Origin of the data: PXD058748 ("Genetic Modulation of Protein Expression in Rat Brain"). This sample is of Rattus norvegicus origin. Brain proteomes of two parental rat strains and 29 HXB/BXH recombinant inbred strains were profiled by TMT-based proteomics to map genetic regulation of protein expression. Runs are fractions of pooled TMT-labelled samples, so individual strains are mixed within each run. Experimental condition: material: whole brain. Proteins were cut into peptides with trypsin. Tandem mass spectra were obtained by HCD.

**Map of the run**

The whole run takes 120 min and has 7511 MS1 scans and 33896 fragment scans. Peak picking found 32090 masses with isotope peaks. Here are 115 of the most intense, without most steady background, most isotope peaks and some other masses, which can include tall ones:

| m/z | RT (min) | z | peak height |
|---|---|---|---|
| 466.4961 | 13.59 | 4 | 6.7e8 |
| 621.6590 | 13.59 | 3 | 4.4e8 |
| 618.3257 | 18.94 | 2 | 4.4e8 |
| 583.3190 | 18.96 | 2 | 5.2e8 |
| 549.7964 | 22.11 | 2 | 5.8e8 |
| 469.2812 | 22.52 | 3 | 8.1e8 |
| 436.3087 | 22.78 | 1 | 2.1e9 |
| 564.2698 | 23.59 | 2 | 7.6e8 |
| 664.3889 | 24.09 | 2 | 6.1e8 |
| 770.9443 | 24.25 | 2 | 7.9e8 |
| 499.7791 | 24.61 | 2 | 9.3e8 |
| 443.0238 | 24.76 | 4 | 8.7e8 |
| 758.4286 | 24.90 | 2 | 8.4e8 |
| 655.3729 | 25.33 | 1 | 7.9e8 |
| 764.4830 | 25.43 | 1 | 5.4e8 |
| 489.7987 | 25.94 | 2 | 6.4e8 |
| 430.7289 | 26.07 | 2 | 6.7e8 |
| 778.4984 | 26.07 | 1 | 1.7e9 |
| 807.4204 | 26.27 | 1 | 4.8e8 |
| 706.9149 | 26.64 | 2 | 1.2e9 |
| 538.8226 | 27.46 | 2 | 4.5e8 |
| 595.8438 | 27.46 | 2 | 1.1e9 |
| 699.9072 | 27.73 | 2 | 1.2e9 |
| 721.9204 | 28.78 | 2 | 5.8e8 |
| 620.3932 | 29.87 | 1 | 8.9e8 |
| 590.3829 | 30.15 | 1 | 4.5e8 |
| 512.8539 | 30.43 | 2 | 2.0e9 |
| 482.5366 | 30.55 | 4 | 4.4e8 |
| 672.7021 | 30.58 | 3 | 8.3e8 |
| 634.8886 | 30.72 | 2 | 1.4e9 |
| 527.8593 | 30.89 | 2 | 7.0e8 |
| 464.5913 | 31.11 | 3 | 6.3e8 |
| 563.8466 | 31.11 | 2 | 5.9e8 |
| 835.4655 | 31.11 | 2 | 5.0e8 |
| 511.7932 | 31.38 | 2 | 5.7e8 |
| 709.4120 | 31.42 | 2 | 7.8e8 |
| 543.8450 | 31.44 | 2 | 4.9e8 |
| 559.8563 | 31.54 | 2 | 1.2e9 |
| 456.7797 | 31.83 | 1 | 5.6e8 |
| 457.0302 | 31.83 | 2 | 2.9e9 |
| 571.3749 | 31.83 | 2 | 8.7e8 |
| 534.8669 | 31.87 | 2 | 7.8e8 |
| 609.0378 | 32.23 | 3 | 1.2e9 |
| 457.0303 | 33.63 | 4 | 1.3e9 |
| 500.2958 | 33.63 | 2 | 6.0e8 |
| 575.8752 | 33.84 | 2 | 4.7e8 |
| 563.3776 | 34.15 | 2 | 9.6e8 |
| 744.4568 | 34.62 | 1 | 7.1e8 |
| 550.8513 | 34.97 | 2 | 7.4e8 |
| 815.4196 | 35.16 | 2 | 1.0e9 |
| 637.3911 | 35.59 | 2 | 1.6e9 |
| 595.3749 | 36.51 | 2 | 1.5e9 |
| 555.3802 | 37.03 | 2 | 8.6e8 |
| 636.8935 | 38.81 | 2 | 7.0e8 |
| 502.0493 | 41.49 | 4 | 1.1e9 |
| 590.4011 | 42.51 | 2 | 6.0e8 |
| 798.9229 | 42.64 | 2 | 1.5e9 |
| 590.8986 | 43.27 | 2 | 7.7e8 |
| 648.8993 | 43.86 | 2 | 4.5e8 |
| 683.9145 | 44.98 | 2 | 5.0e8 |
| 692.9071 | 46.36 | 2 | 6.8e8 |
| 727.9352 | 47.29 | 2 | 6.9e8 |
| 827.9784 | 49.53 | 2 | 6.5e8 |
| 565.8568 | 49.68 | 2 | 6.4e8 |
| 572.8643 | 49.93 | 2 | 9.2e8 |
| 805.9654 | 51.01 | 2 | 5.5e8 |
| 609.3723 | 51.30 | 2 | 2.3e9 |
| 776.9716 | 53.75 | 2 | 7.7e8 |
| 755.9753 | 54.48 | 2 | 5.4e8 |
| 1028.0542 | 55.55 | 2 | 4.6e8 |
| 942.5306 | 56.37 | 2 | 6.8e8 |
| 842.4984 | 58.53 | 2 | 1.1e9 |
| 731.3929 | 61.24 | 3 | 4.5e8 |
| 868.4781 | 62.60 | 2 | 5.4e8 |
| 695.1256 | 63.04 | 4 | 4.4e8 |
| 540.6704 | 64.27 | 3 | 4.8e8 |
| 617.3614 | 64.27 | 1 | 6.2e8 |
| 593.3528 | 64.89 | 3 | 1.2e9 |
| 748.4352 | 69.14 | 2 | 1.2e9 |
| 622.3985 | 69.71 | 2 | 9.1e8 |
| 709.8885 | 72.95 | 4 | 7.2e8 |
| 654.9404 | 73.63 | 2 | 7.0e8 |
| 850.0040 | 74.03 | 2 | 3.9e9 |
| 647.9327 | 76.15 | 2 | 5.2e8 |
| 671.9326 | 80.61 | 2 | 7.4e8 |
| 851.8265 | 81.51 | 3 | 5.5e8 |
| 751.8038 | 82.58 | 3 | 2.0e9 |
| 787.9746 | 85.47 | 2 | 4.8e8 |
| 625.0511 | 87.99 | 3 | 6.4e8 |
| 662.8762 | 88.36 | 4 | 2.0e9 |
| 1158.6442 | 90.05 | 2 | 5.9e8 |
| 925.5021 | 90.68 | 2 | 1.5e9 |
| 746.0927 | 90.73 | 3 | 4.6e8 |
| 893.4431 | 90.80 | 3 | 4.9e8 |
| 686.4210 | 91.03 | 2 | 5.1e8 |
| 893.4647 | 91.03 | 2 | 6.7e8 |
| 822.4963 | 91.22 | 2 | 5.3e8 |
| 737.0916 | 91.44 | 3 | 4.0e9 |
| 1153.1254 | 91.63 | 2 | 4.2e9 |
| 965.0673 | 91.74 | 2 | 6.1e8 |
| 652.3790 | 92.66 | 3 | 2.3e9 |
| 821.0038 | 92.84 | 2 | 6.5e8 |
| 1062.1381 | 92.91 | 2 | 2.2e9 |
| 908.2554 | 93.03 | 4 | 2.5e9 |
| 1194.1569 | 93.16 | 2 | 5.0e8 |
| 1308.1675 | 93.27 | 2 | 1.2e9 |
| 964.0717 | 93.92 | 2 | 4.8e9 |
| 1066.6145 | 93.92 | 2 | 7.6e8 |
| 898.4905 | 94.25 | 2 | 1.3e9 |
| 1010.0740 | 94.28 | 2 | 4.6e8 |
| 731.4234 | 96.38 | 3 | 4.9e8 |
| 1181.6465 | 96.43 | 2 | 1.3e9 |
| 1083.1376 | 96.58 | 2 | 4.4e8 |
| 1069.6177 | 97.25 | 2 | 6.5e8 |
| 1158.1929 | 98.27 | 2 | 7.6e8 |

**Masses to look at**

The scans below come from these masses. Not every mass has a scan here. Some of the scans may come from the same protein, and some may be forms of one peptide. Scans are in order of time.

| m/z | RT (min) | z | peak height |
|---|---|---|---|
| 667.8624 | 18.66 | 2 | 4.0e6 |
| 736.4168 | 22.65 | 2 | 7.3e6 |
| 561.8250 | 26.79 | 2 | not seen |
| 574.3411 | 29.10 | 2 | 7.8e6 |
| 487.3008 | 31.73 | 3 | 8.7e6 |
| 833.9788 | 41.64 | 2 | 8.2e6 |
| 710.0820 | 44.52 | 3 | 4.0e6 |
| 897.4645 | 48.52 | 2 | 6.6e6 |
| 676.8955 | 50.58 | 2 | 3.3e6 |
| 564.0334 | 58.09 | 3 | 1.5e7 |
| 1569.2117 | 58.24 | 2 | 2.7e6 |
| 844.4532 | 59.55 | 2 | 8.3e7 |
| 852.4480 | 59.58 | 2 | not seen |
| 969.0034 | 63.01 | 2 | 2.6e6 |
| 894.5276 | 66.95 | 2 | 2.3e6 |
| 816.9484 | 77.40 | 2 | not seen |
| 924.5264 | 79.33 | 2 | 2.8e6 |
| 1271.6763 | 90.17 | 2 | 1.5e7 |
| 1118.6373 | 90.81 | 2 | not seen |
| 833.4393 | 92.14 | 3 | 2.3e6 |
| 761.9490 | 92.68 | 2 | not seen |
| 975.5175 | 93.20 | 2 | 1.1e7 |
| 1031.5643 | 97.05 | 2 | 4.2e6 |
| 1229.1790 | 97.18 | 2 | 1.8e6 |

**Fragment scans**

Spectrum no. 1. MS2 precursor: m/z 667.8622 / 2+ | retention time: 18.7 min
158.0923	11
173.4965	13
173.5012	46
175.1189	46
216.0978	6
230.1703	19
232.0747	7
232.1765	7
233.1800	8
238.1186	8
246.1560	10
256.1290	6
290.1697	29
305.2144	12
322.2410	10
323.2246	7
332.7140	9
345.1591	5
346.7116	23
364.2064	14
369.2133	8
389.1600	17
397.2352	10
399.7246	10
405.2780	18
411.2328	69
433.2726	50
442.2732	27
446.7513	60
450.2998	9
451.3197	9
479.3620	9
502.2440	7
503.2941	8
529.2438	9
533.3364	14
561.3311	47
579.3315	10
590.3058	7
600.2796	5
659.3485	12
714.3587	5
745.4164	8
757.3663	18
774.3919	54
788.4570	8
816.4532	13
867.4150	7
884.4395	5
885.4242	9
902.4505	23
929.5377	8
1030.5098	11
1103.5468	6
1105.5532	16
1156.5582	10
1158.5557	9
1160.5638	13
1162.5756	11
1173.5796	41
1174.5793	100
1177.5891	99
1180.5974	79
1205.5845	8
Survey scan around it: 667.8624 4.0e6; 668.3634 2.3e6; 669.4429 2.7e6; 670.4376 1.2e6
Sequence: (+304.21)-QQPSALC(+57.02)AR
Est. probability: 99%
Peak annotations:
175.12	y1
246.16	y2
590.31	y5
774.39	y7
902.45	y8
433.27	b1
561.33	b2
745.42	b4
816.45	b5
929.54	b6
158.09	y1-NH3
389.16	y3-NH3
502.24	y4-NH3
757.37	y7-NH3
884.44	y8-H2O
885.42	y8-NH3
405.28	a1
533.34	a2
788.46	a5
659.35	p-NH3++
238.12	int PSA-H2O
256.13	int PSA
345.16	int ALC(+57.02)
369.21	int PSAL
529.24	int PSALC(+57.02)
600.28	int PSALC(+57.02)A
305.21	cleaved tag

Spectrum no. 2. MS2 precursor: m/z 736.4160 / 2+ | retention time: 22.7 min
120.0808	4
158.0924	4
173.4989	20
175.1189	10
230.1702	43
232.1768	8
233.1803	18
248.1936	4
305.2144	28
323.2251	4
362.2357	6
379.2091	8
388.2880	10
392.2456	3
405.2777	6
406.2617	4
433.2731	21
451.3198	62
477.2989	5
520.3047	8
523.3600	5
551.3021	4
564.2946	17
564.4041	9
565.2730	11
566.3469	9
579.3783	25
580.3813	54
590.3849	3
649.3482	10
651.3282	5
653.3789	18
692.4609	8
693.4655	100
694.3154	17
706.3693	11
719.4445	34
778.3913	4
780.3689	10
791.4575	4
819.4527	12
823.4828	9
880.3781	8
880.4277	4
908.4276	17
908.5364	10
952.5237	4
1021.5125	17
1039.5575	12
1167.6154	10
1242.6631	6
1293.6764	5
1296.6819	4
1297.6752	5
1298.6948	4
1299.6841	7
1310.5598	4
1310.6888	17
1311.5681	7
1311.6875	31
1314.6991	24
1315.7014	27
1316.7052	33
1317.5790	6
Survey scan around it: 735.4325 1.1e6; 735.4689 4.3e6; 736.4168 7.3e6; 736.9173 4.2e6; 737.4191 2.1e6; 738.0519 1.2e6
Sequence: (+304.21)-QSEGLSDK(+304.21)
Est. probability: 99%
Peak annotations:
451.32	y1
566.35	y2
653.38	y3
823.48	y5
952.52	y6
1039.56	y7
433.27	b1
520.30	b2
649.35	b3
706.37	b4
819.45	b5
1021.51	b7
405.28	a1
791.46	a5
305.21	cleaved tag

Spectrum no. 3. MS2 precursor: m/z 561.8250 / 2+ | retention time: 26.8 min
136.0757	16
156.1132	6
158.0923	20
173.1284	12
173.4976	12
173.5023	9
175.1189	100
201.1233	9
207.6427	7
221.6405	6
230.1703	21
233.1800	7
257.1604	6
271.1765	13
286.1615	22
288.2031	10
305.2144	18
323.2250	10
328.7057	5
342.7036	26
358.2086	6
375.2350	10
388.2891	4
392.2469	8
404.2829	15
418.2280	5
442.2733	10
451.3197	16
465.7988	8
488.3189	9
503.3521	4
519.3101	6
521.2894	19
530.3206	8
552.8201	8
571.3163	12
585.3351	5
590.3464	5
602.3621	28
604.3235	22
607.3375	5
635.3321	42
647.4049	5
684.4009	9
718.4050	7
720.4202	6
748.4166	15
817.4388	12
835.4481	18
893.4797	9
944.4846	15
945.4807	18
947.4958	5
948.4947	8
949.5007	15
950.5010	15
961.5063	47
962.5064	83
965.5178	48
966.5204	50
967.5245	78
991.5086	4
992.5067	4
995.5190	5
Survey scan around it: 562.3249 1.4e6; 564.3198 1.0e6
Sequence: (+304.21)-SENLSLR
Est. probability: 90%
Peak annotations:
175.12	y1
288.20	y2
375.24	y3
488.32	y4
602.36	y5
392.25	b1
521.29	b2
635.33	b3
748.42	b4
835.45	b5
158.09	y1-NH3
271.18	y2-NH3
358.21	y3-NH3
585.34	y5-NH3
817.44	b5-H2O
607.34	a3
720.42	a4
552.82	p-H2O++
305.21	cleaved tag

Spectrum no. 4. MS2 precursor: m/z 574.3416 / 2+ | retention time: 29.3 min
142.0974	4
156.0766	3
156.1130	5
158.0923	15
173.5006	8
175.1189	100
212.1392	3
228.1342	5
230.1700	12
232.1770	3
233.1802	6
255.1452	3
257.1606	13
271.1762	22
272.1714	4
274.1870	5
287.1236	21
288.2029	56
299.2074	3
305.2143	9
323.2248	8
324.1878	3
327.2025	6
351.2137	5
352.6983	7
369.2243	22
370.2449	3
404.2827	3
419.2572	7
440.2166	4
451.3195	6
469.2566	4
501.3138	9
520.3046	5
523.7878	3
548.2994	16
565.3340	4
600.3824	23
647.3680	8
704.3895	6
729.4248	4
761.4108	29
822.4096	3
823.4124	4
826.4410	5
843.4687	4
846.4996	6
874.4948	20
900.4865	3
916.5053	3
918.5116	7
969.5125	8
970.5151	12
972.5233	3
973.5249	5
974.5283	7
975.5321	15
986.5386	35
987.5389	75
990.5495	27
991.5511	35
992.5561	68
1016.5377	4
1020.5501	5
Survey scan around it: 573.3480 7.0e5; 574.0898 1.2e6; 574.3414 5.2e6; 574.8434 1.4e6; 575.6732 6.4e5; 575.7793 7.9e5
Sequence: (+304.21)-NEVGGLVR
Est. probability: 99%
Peak annotations:
175.12	y1
274.19	y2
501.31	y5
600.38	y6
729.42	y7
419.26	b1
548.30	b2
647.37	b3
704.39	b4
761.41	b5
874.49	b6
158.09	y1-NH3
257.16	y2-NH3
370.24	y3-NH3
520.30	a2
846.50	a6
565.33	p-H2O++
228.13	int GGL
327.20	int VGGL
305.21	cleaved tag

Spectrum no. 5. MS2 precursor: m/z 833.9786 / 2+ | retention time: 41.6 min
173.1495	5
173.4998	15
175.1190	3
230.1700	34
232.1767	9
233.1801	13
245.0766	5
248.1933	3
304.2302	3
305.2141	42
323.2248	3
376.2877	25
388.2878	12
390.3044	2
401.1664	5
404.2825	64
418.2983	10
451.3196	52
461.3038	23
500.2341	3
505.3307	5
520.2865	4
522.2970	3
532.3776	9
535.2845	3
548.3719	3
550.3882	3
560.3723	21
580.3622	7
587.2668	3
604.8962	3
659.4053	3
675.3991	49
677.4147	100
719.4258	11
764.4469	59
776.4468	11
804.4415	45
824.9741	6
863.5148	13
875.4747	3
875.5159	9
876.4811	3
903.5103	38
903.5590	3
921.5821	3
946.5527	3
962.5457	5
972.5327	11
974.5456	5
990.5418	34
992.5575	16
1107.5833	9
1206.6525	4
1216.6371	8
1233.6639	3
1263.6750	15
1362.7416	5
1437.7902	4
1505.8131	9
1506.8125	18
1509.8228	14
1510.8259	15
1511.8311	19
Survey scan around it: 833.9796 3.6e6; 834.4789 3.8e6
Sequence: (+304.21)-VGVDEVSPEK(+304.21)
Est. probability: 99%
Peak annotations:
451.32	y1
580.36	y2
677.41	y3
764.45	y4
863.51	y5
992.56	y6
1107.58	y7
1206.65	y8
1263.68	y9
404.28	b1
461.30	b2
560.37	b3
675.40	b4
804.44	b5
903.51	b6
990.54	b7
1216.64	b9
659.41	y3-H2O
974.55	y6-H2O
972.53	b7-H2O
376.29	a1
532.38	a3
776.45	a5
875.52	a6
962.55	a7
824.97	p-H2O++
245.08	int DE
401.17	int GVDE
305.21	cleaved tag

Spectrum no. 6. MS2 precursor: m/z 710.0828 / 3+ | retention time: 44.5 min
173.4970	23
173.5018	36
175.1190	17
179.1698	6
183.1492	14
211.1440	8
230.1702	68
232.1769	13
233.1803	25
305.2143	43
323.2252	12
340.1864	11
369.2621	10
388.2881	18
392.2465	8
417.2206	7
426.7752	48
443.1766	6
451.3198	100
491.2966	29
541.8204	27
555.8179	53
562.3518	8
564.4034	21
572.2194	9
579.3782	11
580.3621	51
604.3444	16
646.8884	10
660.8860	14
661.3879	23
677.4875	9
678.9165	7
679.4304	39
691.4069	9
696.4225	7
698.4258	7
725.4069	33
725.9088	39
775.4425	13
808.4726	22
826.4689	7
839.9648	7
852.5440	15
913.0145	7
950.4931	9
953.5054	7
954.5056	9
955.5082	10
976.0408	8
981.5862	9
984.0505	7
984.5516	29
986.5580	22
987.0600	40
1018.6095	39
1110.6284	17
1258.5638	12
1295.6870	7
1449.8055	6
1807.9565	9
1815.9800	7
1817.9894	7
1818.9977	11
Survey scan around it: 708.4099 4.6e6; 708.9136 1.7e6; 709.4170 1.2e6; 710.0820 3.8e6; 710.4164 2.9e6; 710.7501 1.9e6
Sequence: (+304.21)-K(+304.21)DEEPLEVEK(+304.21)
Est. probability: 99%
Peak annotations:
451.32	y1
580.36	y2
679.43	y3
808.47	y4
1018.61	y6
369.26	b1++
852.54	b2
426.78	b2++
981.59	b3
491.30	b3++
1110.63	b4
555.82	b4++
604.34	b5++
660.89	b6++
1449.81	b7
725.41	b7++
562.35	y2-H2O
183.15	int PL-CO
211.14	int PL
340.19	int EPL
305.21	cleaved tag
725.91	b7++ M+1

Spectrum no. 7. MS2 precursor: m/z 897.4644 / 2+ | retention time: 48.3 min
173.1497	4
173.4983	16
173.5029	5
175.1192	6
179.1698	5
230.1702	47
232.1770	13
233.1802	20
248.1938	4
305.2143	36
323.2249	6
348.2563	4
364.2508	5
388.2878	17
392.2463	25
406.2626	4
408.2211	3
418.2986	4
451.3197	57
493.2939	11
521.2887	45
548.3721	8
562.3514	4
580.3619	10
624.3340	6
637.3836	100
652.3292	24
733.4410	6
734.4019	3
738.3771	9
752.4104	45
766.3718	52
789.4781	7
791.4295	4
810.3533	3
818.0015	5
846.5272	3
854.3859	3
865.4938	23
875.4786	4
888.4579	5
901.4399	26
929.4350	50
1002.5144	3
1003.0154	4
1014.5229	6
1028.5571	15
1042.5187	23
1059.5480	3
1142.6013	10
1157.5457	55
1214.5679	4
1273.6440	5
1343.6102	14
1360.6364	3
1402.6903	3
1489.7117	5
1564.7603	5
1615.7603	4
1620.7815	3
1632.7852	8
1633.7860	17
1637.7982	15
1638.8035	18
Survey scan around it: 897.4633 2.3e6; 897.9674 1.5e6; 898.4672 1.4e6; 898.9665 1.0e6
Sequence: (+304.21)-SEMNYIDGEK(+304.21)
Est. probability: 99%
Peak annotations:
451.32	y1
580.36	y2
637.38	y3
752.41	y4
865.49	y5
1028.56	y6
1142.60	y7
1273.64	y8
1402.69	y9
392.25	b1
521.29	b2
652.33	b3
766.37	b4
929.44	b5
1042.52	b6
1157.55	b7
1214.57	b8
1343.61	b9
562.35	y2-H2O
734.40	y4-H2O
364.25	a1
493.29	a2
624.33	a3
738.38	a4
901.44	a5
1014.52	a6
888.46	p-H2O++
305.21	cleaved tag

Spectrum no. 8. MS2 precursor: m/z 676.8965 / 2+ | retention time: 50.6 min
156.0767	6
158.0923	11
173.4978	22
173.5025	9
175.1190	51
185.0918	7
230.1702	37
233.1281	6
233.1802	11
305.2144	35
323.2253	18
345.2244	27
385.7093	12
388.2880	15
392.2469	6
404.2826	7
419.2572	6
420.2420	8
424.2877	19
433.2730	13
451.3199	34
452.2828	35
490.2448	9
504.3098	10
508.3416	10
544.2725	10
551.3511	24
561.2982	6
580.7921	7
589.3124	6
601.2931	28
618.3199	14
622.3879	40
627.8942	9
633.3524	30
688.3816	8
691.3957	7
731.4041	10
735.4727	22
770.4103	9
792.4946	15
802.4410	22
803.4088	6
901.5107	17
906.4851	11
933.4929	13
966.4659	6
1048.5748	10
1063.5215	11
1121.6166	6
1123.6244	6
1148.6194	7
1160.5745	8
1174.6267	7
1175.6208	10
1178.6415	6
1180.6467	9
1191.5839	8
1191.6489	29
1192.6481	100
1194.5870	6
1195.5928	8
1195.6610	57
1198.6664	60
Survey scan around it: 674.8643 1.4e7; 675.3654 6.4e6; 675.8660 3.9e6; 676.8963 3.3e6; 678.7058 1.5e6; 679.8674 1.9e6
Sequence: (+304.21)-FVAIGPSTTR
Est. probability: 99%
Peak annotations:
175.12	y1
561.30	y5
618.32	y6
731.40	y7
802.44	y8
901.51	y9
452.28	b1
551.35	b2
622.39	b3
735.47	b4
792.49	b5
158.09	y1-NH3
544.27	y5-NH3
601.29	y6-NH3
424.29	a1
305.21	cleaved tag

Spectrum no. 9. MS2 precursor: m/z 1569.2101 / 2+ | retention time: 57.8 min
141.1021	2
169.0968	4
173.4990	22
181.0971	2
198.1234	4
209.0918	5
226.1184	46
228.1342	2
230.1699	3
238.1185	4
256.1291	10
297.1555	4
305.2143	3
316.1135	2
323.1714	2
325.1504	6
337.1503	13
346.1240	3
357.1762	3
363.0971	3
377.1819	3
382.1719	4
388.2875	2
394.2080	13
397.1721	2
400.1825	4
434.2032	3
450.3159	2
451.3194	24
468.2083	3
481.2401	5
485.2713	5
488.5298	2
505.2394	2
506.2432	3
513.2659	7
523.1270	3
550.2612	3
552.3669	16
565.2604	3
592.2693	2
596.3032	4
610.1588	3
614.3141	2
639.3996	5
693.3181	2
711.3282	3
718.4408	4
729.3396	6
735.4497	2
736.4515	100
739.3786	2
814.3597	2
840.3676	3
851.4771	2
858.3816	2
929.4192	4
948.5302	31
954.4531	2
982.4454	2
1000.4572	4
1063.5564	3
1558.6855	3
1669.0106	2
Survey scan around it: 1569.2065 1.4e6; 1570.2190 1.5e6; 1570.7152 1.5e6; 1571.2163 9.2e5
Sequence: (+42.01)-AEPQPASSGLTDEAALSC(+57.02)C(+57.02)SDPDPSTK(+304.21)
Est. probability: 90%
Peak annotations:
451.32	y1
552.37	y2
639.40	y3
736.45	y4
851.48	y5
948.53	y6
1063.56	y7
468.21	b4
565.26	b5
718.44	y4-H2O
141.10	int PA-CO
169.10	int PA
198.12	int PQ-CO
226.12	int PQ
238.12	int PAS-H2O
256.13	int PAS
297.16	int QPA
316.11	int DEA
323.17	int PQP
346.12	int TDE
363.10	int C(+57.02)SD
394.21	int PQPA
397.17	int PDPS
400.18	int PASSG
481.24	int PQPAS
513.27	int PASSGL
523.13	int C(+57.02)C(+57.02)SD
305.21	cleaved tag

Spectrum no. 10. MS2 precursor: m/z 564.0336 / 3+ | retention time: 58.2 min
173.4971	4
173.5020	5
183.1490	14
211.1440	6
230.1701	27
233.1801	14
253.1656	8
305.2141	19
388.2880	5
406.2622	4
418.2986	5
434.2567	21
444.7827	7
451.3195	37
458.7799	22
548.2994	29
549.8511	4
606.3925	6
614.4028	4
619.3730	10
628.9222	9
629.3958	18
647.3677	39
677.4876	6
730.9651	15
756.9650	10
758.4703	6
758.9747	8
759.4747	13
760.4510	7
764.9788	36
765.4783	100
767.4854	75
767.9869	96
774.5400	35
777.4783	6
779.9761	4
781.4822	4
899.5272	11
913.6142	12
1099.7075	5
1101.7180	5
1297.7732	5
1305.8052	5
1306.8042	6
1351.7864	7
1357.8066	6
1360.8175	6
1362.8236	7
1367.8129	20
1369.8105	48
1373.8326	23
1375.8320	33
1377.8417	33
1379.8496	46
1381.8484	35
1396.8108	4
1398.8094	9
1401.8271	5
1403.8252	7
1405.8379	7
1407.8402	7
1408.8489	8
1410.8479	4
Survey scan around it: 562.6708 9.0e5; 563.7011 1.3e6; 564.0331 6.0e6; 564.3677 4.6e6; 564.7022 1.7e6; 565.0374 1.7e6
Sequence: (+304.21)-ENVIRPILK(+304.21)
Est. probability: 99%
Peak annotations:
451.32	y1
677.49	y3
774.54	y4
628.92	y8++
434.26	b1
548.30	b2
647.37	b3
760.45	b4
458.78	b5++
913.61	y5-NH3
899.53	b5-NH3
406.26	a1
619.37	a3
305.21	cleaved tag

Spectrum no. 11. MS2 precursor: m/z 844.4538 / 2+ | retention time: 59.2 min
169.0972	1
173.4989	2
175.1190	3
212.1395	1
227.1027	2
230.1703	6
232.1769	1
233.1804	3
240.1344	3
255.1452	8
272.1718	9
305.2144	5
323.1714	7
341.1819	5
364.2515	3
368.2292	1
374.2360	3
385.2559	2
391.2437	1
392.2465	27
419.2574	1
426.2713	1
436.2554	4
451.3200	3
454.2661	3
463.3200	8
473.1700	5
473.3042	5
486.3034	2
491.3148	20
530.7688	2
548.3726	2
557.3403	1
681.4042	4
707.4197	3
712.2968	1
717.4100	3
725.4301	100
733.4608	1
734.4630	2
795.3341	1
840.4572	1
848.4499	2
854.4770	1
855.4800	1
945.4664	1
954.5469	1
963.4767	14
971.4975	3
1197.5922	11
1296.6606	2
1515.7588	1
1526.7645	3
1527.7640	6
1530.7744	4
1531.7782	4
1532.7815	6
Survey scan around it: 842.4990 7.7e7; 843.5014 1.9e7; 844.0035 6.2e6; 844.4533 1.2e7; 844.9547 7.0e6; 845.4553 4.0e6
Sequence: (+304.21)-SVPEMDPAATIPR
Est. probability: 99%
Peak annotations:
175.12	y1
272.17	y2
385.26	y3
486.30	y4
557.34	y5
725.43	y7
840.46	y8
971.50	y9
1197.59	y11
1296.66	y12
392.25	b1
491.31	b2
717.41	b4
848.45	b5
963.48	b6
255.15	y2-NH3
368.23	y3-NH3
707.42	y7-H2O
473.30	b2-H2O
945.47	b6-H2O
364.25	a1
463.32	a2
169.10	int PA
227.10	int PE
240.13	int PAA
341.18	int PAAT
454.27	int PAATI
473.17	int PEMD
305.21	cleaved tag

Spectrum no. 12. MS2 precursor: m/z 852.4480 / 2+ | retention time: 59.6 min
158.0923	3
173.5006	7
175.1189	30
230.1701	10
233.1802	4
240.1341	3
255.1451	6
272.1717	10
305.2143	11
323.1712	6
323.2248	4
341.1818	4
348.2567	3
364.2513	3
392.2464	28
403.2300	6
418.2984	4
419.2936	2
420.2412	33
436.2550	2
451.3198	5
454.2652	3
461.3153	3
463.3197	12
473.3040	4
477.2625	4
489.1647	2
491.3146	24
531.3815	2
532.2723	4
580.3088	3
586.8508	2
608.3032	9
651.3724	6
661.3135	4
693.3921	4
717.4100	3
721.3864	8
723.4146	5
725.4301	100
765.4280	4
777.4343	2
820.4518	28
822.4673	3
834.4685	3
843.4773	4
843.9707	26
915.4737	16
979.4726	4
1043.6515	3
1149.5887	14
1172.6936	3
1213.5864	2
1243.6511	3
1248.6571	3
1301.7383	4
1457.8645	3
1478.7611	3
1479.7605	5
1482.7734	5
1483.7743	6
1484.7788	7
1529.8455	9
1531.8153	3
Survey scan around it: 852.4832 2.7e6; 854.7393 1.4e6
Against scan 11, this peptide measures about 15.99 Da heavier. Shared peaks include scan 11's b1, b2, b4, y1, y2 and y7. Moved by the same mass: that scan's b6 to 979.47, y11 to 1213.59.
Sequence: (+304.21)-SVPEM(+15.99)DPAATIPR
Est. probability: 99%
Peak annotations:
175.12	y1
272.17	y2
725.43	y7
1213.59	y11
392.25	b1
491.31	b2
717.41	b4
979.47	b6
158.09	y1-NH3
255.15	y2-NH3
1149.59	y11-CH4SO
1248.66	y12-CH4SO
473.30	b2-H2O
915.47	b6-CH4SO
364.25	a1
463.32	a2
820.45	p-CH4SO++
240.13	int PAA
341.18	int PAAT
454.27	int PAATI
489.16	int PEM(+15.99)D
305.21	cleaved tag

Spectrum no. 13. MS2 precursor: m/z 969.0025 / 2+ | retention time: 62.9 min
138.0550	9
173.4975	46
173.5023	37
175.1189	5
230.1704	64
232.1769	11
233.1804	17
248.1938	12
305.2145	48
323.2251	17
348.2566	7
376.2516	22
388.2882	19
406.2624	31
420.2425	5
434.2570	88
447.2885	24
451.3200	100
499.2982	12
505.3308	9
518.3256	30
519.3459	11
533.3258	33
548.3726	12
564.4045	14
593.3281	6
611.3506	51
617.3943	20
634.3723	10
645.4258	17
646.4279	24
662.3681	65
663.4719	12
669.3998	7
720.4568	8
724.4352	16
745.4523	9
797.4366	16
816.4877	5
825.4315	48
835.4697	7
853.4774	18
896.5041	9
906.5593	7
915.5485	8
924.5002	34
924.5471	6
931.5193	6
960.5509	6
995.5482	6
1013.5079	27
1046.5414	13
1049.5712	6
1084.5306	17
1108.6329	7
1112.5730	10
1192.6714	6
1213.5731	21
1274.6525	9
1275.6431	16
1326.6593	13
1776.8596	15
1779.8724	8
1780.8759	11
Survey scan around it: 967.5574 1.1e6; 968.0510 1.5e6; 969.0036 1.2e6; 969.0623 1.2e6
Sequence: (+304.21)-EVEYVC(+57.02)ELC(+57.02)K(+304.21)
Est. probability: 99%
Peak annotations:
451.32	y1
611.35	y2
724.44	y3
853.48	y4
1013.51	y5
1112.57	y6
1275.64	y7
434.26	b1
533.33	b2
662.37	b3
825.43	b4
924.50	b5
1084.53	b6
1213.57	b7
1326.66	b8
835.47	y4-H2O
406.26	a1
505.33	a2
634.37	a3
797.44	a4
896.50	a5
305.21	cleaved tag

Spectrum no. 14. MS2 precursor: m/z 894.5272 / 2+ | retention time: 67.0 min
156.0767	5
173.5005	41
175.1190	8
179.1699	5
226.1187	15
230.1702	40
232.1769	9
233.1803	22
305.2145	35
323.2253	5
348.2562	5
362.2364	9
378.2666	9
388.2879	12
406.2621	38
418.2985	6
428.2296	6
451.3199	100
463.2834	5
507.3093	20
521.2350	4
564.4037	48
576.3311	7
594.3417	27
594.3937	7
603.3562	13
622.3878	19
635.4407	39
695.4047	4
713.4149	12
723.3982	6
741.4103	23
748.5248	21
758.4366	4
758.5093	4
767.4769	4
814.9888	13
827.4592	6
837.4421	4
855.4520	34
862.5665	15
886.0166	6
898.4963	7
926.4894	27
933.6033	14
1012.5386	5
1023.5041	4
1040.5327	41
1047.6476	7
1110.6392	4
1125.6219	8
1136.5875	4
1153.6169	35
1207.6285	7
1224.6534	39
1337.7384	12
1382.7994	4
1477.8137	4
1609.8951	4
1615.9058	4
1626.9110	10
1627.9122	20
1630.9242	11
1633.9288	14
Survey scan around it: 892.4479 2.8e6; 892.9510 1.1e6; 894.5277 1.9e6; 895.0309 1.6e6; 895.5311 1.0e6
Sequence: (+304.21)-TTSFNANLALK(+304.21)
Est. probability: 99%
Peak annotations:
451.32	y1
564.40	y2
635.44	y3
748.52	y4
862.57	y5
933.60	y6
1047.65	y7
1382.80	y10
406.26	b1
507.31	b2
594.34	b3
741.41	b4
855.45	b5
926.49	b6
1040.53	b7
1153.62	b8
1224.65	b9
1337.74	b10
576.33	b3-H2O
723.40	b4-H2O
837.44	b5-H2O
1023.50	b7-NH3
1136.59	b8-NH3
1207.63	b9-NH3
378.27	a1
713.41	a4
827.46	a5
898.50	a6
1012.54	a7
1125.62	a8
886.02	p-NH3++
305.21	cleaved tag

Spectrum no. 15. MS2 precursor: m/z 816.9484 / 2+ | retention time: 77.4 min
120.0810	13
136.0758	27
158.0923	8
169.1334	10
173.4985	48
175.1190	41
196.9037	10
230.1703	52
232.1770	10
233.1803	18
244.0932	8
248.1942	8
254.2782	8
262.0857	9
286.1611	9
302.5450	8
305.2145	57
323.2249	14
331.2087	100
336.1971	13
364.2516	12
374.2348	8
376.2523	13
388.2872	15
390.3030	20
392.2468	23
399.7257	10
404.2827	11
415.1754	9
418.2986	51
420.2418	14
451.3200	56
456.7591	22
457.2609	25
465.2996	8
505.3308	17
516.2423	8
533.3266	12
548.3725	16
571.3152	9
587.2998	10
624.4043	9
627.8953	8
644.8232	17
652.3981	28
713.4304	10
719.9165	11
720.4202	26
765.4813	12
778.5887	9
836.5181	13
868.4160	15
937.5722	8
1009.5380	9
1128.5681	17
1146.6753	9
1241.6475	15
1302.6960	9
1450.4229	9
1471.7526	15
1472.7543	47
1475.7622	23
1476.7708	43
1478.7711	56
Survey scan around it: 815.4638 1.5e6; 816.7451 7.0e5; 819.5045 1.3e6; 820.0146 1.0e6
Sequence: (+304.21)-SLFIATYSDVGR
Est. probability: 99%
Peak annotations:
175.12	y1
331.21	y3
868.42	y8
1128.57	y10
1241.65	y11
392.25	b1
505.33	b2
652.40	b3
765.48	b4
836.52	b5
937.57	b6
1302.70	b9
158.09	y1-NH3
516.24	y5-NH3
364.25	a1
624.40	a3
120.08	imm F
136.08	imm Y
305.21	cleaved tag

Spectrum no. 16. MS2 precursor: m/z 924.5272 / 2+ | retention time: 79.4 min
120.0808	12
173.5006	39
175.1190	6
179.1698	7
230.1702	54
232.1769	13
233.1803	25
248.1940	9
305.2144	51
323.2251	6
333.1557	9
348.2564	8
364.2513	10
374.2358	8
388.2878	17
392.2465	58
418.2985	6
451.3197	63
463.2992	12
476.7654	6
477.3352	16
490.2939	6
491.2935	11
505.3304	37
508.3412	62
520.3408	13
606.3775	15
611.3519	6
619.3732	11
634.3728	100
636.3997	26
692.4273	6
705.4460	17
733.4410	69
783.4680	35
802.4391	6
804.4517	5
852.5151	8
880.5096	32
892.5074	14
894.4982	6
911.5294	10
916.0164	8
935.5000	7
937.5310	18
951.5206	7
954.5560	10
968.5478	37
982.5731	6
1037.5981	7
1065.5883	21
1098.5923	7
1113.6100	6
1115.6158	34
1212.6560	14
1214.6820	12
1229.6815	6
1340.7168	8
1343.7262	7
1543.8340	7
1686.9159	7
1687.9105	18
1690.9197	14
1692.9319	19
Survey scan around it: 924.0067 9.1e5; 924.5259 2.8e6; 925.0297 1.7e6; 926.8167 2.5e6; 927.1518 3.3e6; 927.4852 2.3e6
Sequence: (+304.21)-SIEVFGQFQGK(+304.21)
Est. probability: 99%
Peak annotations:
451.32	y1
508.34	y2
636.40	y3
783.47	y4
911.53	y5
968.55	y6
1115.62	y7
1214.68	y8
1343.73	y9
392.25	b1
505.33	b2
634.37	b3
733.44	b4
880.51	b5
937.53	b6
1065.59	b7
1212.66	b8
1340.72	b9
619.37	y3-NH3
894.50	y5-NH3
951.52	y6-NH3
1098.59	y7-NH3
364.25	a1
477.34	a2
606.38	a3
705.45	a4
852.52	a5
1037.60	a7
916.02	p-NH3++
333.16	int FGQ
120.08	imm F
305.21	cleaved tag

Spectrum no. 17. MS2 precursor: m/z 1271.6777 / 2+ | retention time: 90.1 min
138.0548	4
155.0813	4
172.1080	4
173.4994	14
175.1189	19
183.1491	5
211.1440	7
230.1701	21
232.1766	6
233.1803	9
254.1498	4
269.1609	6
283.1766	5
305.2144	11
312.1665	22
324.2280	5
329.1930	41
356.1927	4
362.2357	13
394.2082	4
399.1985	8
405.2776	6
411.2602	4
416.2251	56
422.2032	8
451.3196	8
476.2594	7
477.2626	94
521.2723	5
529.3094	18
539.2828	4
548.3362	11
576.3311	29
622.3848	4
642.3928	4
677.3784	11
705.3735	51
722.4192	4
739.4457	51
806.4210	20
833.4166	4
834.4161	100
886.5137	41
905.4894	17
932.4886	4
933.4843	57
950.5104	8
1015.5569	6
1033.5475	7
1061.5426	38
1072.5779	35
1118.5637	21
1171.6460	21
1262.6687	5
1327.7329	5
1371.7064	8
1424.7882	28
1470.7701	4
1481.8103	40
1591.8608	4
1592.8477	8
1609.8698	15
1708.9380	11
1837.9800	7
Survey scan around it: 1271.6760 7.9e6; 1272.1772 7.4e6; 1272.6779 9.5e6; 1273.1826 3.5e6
Sequence: (+304.21)-GDVEEVQGPGVVGEFPIISPGR
Est. probability: 99%
Peak annotations:
175.12	y1
329.19	y3
416.23	y4
529.31	y5
642.39	y6
739.45	y7
886.51	y8
1015.56	y9
1072.58	y10
1171.65	y11
1327.73	y13
1424.79	y14
1481.81	y15
1609.87	y16
1708.94	y17
1837.98	y18
1033.55	y20++
362.24	b1
477.26	b2
576.33	b3
705.37	b4
834.42	b5
933.48	b6
1061.54	b7
1118.56	b8
1371.71	b11
1470.77	b12
312.17	y3-NH3
399.20	y4-NH3
722.42	y7-NH3
1591.86	y16-H2O
1592.85	y16-NH3
548.34	a3
677.38	a4
806.42	a5
905.49	a6
1262.67	p-H2O++
155.08	int GP
183.15	int PI-CO
211.14	int PI
254.15	int PGV
324.23	int PII
411.26	int PIIS
539.28	int PGVVGE
305.21	cleaved tag

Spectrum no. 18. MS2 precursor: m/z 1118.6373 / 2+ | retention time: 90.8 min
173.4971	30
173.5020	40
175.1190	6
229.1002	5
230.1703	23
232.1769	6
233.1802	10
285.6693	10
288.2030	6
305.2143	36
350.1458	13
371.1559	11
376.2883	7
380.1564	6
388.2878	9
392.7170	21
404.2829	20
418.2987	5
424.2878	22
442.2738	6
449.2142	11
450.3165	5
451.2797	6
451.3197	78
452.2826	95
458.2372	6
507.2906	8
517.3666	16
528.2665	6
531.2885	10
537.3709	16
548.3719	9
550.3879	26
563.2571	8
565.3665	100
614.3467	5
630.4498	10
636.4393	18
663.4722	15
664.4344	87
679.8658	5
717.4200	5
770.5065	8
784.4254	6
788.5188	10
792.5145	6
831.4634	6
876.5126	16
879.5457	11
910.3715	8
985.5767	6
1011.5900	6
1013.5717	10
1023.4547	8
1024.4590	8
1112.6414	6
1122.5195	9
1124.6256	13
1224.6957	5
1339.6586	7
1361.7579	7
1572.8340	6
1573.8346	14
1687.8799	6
Sequence: (+304.21)-FLVPDHVNMSELVK(+304.21)
Est. probability: 99%
Peak annotations:
451.32	y1
550.39	y2
663.47	y3
792.51	y4
879.55	y5
1124.63	y7
1572.83	y11
452.28	b1
565.37	b2
664.43	b3
876.51	b5
1013.57	b6
1112.64	b7
424.29	a1
537.37	a2
636.44	a3
985.58	a6
350.15	int PDH
449.21	int VPDH
563.26	int PDHVN
305.21	cleaved tag

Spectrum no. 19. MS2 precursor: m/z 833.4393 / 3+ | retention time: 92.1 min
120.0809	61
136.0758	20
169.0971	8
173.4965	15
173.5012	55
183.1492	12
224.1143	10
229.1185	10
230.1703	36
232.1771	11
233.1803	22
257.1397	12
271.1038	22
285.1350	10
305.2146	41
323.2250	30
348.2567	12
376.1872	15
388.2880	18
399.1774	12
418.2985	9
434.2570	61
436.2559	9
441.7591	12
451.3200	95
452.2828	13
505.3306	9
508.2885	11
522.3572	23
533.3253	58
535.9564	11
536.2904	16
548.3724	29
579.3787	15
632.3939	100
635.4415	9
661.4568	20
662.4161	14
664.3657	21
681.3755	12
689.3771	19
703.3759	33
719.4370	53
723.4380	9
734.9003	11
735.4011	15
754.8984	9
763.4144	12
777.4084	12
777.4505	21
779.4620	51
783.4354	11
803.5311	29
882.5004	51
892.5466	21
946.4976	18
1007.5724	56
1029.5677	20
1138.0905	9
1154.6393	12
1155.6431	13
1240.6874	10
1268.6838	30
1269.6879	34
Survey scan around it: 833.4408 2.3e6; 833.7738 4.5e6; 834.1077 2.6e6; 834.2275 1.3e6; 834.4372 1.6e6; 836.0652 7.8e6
Sequence: (+304.21)-EVVFLDFNHFYGM(+15.99)QK(+304.21)
Est. probability: 99%
Peak annotations:
451.32	y1
579.38	y2
783.44	y4
946.50	y5
434.26	b1
533.33	b2
632.39	b3
779.46	b4
892.55	b5
1007.57	b6
1154.64	b7
1268.68	b8
703.38	b9++
662.42	y3-CH4SO
719.44	y4-CH4SO
882.50	y5-CH4SO
1029.57	y6-CH4SO
505.33	a2
1240.69	a8
229.12	int LD
257.14	int HF-CO
285.14	int HF
376.19	int FLD
399.18	int FNH
120.08	imm F
136.08	imm Y
305.21	cleaved tag
1155.64	b7 M+1
1269.69	b8 M+1

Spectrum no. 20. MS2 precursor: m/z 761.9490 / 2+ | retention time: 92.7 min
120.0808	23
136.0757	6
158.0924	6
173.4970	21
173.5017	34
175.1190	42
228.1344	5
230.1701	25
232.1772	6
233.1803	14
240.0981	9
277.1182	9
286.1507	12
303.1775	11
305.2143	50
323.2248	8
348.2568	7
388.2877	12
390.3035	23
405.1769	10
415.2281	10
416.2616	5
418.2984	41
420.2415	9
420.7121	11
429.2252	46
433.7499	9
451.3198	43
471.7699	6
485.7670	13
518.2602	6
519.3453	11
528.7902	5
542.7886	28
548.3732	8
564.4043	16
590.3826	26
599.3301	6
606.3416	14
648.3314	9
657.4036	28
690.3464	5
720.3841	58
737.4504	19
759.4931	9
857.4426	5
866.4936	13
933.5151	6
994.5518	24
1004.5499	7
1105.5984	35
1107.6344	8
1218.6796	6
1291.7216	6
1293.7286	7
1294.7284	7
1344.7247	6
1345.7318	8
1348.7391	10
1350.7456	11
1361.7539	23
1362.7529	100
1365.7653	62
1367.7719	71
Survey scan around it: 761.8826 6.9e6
Sequence: (+304.21)-ITAFEQLIQR
Est. probability: 99%
Peak annotations:
175.12	y1
303.18	y2
416.26	y3
657.40	y5
933.52	y7
1004.55	y8
1105.60	y9
418.30	b1
519.35	b2
590.38	b3
737.45	b4
866.49	b5
994.55	b6
1107.63	b7
158.09	y1-NH3
286.15	y2-NH3
390.30	a1
405.18	int FEQ
518.26	int FEQL
120.08	imm F
305.21	cleaved tag

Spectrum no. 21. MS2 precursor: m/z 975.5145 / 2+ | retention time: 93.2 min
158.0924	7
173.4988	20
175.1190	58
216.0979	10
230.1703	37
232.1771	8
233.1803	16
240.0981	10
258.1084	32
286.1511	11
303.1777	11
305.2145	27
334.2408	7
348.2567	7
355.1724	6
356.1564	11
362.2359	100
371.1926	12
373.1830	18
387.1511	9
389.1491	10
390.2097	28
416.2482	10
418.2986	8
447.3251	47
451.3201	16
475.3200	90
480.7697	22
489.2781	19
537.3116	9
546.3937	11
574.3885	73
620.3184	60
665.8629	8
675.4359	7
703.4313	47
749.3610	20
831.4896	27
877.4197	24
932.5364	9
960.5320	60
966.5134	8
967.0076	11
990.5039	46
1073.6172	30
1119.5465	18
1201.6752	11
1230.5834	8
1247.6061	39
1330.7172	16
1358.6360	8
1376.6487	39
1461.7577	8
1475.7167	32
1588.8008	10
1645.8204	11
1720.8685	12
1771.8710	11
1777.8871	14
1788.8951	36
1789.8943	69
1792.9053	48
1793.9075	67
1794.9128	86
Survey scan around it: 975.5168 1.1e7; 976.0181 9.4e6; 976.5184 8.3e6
Sequence: (+304.21)-GIVEQEIQEMVSQR
Est. probability: 99%
Peak annotations:
175.12	y1
303.18	y2
390.21	y3
489.28	y4
620.32	y5
749.36	y6
877.42	y7
990.50	y8
1119.55	y9
1247.61	y10
1376.65	y11
1475.72	y12
1588.80	y13
362.24	b1
475.32	b2
574.39	b3
703.43	b4
831.49	b5
960.53	b6
1073.62	b7
1201.68	b8
1330.72	b9
1461.76	b10
158.09	y1-NH3
286.15	y2-NH3
373.18	y3-NH3
1230.58	y10-NH3
1358.64	y11-H2O
334.24	a1
447.33	a2
546.39	a3
675.44	a4
932.54	a6
966.51	p-H2O++
967.01	p-NH3++
216.10	int SQ
240.10	int EQ-H2O
258.11	int EQ
371.19	int QEI
387.15	int EQE
389.15	int QEM
305.21	cleaved tag

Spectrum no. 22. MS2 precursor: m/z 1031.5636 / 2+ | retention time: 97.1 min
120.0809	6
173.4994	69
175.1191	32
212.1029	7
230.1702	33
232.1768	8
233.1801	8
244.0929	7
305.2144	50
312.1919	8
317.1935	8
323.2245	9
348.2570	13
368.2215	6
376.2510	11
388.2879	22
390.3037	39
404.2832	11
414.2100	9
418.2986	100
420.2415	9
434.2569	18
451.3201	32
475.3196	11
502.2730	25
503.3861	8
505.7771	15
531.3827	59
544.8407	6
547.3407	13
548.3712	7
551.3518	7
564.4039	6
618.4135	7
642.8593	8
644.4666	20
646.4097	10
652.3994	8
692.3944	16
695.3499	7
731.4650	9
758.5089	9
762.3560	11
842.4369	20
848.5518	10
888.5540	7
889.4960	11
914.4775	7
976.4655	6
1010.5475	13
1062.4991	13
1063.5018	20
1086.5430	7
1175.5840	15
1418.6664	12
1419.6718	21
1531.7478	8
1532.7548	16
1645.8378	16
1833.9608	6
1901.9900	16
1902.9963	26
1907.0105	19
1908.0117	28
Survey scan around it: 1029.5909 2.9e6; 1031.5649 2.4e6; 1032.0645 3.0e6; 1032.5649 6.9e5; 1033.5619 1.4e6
Sequence: (+304.21)-LIINELSNVMEANAAR
Est. probability: 99%
Peak annotations:
175.12	y1
317.19	y3
502.27	y5
762.36	y7
1062.50	y10
1175.58	y11
1418.67	y13
1531.75	y14
418.30	b1
531.38	b2
644.47	b3
758.51	b4
414.21	y4-NH3
390.30	a1
503.39	a2
305.21	cleaved tag

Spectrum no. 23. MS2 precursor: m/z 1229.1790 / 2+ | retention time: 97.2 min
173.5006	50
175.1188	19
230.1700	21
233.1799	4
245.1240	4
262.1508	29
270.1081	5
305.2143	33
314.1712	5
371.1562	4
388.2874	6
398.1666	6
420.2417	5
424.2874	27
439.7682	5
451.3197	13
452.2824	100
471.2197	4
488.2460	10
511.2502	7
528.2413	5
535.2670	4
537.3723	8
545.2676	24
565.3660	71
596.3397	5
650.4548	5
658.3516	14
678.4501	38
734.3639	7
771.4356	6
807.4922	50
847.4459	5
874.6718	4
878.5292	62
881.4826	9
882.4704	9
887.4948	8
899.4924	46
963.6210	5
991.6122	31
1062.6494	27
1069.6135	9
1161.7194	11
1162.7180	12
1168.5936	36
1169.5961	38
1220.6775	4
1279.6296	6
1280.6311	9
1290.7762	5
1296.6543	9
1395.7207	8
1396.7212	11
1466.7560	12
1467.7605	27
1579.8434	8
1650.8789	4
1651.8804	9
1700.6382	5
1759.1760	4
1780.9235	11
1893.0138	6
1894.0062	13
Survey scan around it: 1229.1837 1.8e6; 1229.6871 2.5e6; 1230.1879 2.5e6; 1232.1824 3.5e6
Sequence: (+304.21)-FILEAIAVQPGDQLLGPESR
Est. probability: 90%
Peak annotations:
175.12	y1
262.15	y2
488.25	y4
545.27	y5
658.35	y6
771.44	y7
899.49	y8
1168.59	y11
1296.65	y12
1395.72	y13
1466.76	y14
1579.84	y15
1650.88	y16
1893.01	y18
452.28	b1
565.37	b2
678.45	b3
807.49	b4
878.53	b5
991.61	b6
1062.65	b7
1161.72	b8
245.12	y2-NH3
471.22	y4-NH3
528.24	y5-NH3
881.48	y8-H2O
882.47	y8-NH3
1279.63	y12-NH3
424.29	a1
537.37	a2
650.45	a3
963.62	a6
1220.68	p-NH3++
270.11	int PGD
314.17	int LEA
371.16	int GPES
398.17	int QPGD
511.25	int PGDQL
305.21	cleaved tag
1162.72	b8 M+1
1169.60	y11 M+1
1280.63	y12-NH3 M+1
1396.72	y13 M+1
1894.01	y18 M+1

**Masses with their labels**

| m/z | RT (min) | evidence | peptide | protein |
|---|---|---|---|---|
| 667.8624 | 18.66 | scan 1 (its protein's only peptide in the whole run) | (+304.21)-QQPSALC(+57.02)AR | Ccsap (rests on one peptide) |
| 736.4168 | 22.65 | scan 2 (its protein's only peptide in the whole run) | (+304.21)-QSEGLSDK(+304.21) | Erlin2 (rests on one peptide) |
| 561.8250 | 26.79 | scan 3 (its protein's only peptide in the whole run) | (+304.21)-SENLSLR | Rasip1 (rests on one peptide) |
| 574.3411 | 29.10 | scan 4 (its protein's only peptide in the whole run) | (+304.21)-NEVGGLVR | Tph2 (rests on one peptide) |
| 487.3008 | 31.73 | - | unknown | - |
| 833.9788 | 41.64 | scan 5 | (+304.21)-VGVDEVSPEK(+304.21) | C9 |
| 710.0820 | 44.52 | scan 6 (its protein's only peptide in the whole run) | (+304.21)-K(+304.21)DEEPLEVEK(+304.21) | Palm3 (rests on one peptide) |
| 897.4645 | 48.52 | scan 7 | (+304.21)-SEMNYIDGEK(+304.21) | Sorbs1 |
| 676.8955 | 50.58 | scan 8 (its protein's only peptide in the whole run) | (+304.21)-FVAIGPSTTR | Uros (rests on one peptide) |
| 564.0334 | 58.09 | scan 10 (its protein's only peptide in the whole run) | (+304.21)-ENVIRPILK(+304.21) | RCG39494, isoform CRA_b (A6I6V5) (rests on one peptide) |
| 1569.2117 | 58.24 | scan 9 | (+42.01)-AEPQPASSGLTDEAALSC(+57.02)C(+57.02)SDPDPSTK(+304.21) | Glo1 |
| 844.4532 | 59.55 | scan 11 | (+304.21)-SVPEMDPAATIPR | Tom1l2 |
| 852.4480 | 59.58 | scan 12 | (+304.21)-SVPEM(+15.99)DPAATIPR | Tom1l2 |
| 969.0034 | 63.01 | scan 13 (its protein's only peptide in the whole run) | (+304.21)-EVEYVC(+57.02)ELC(+57.02)K(+304.21) | Lmcd1 (rests on one peptide) |
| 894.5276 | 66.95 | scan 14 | (+304.21)-TTSFNANLALK(+304.21) | C9 |
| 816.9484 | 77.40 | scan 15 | (+304.21)-SLFIATYSDVGR | Fbxo3 |
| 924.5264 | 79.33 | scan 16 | (+304.21)-SIEVFGQFQGK(+304.21) | C9 |
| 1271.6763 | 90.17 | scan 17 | (+304.21)-GDVEEVQGPGVVGEFPIISPGR | Fbxo3 |
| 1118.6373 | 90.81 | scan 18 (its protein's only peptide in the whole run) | (+304.21)-FLVPDHVNMSELVK(+304.21) | Map1lc3a (rests on one peptide) |
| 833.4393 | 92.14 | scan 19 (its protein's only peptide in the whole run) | (+304.21)-EVVFLDFNHFYGM(+15.99)QK(+304.21) | Plcxd3 (rests on one peptide) |
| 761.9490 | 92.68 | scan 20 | (+304.21)-ITAFEQLIQR | Sorbs1 |
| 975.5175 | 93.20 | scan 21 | (+304.21)-GIVEQEIQEMVSQR | Htt |
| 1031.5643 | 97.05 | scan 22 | (+304.21)-LIINELSNVMEANAAR | Ipo9 |
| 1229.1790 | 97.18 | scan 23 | (+304.21)-FILEAIAVQPGDQLLGPESR | Htt |

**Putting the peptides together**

- Scans 5, 14 and 16: 3 peptides of Complement component C9 (C9, Q62930). These scans cover residues 64-74, 230-240 and 251-260 of its 554 residues.
- Scans 7 and 20: 2 peptides of Sorbin and SH3 domain containing 1 (Sorbs1, A0ABK0LDC1). These scans cover residues 310-319 and 744-753 of its 1623 residues.
- Scans 15 and 17: 2 peptides of F-box only protein 3 (Fbxo3, D4ABP9). These scans cover residues 77-88 and 338-359 of its 480 residues.
- Scans 21 and 23: 2 peptides of Huntingtin (Htt, P51111). These scans cover residues 2283-2302 and 2520-2533 of its 3110 residues.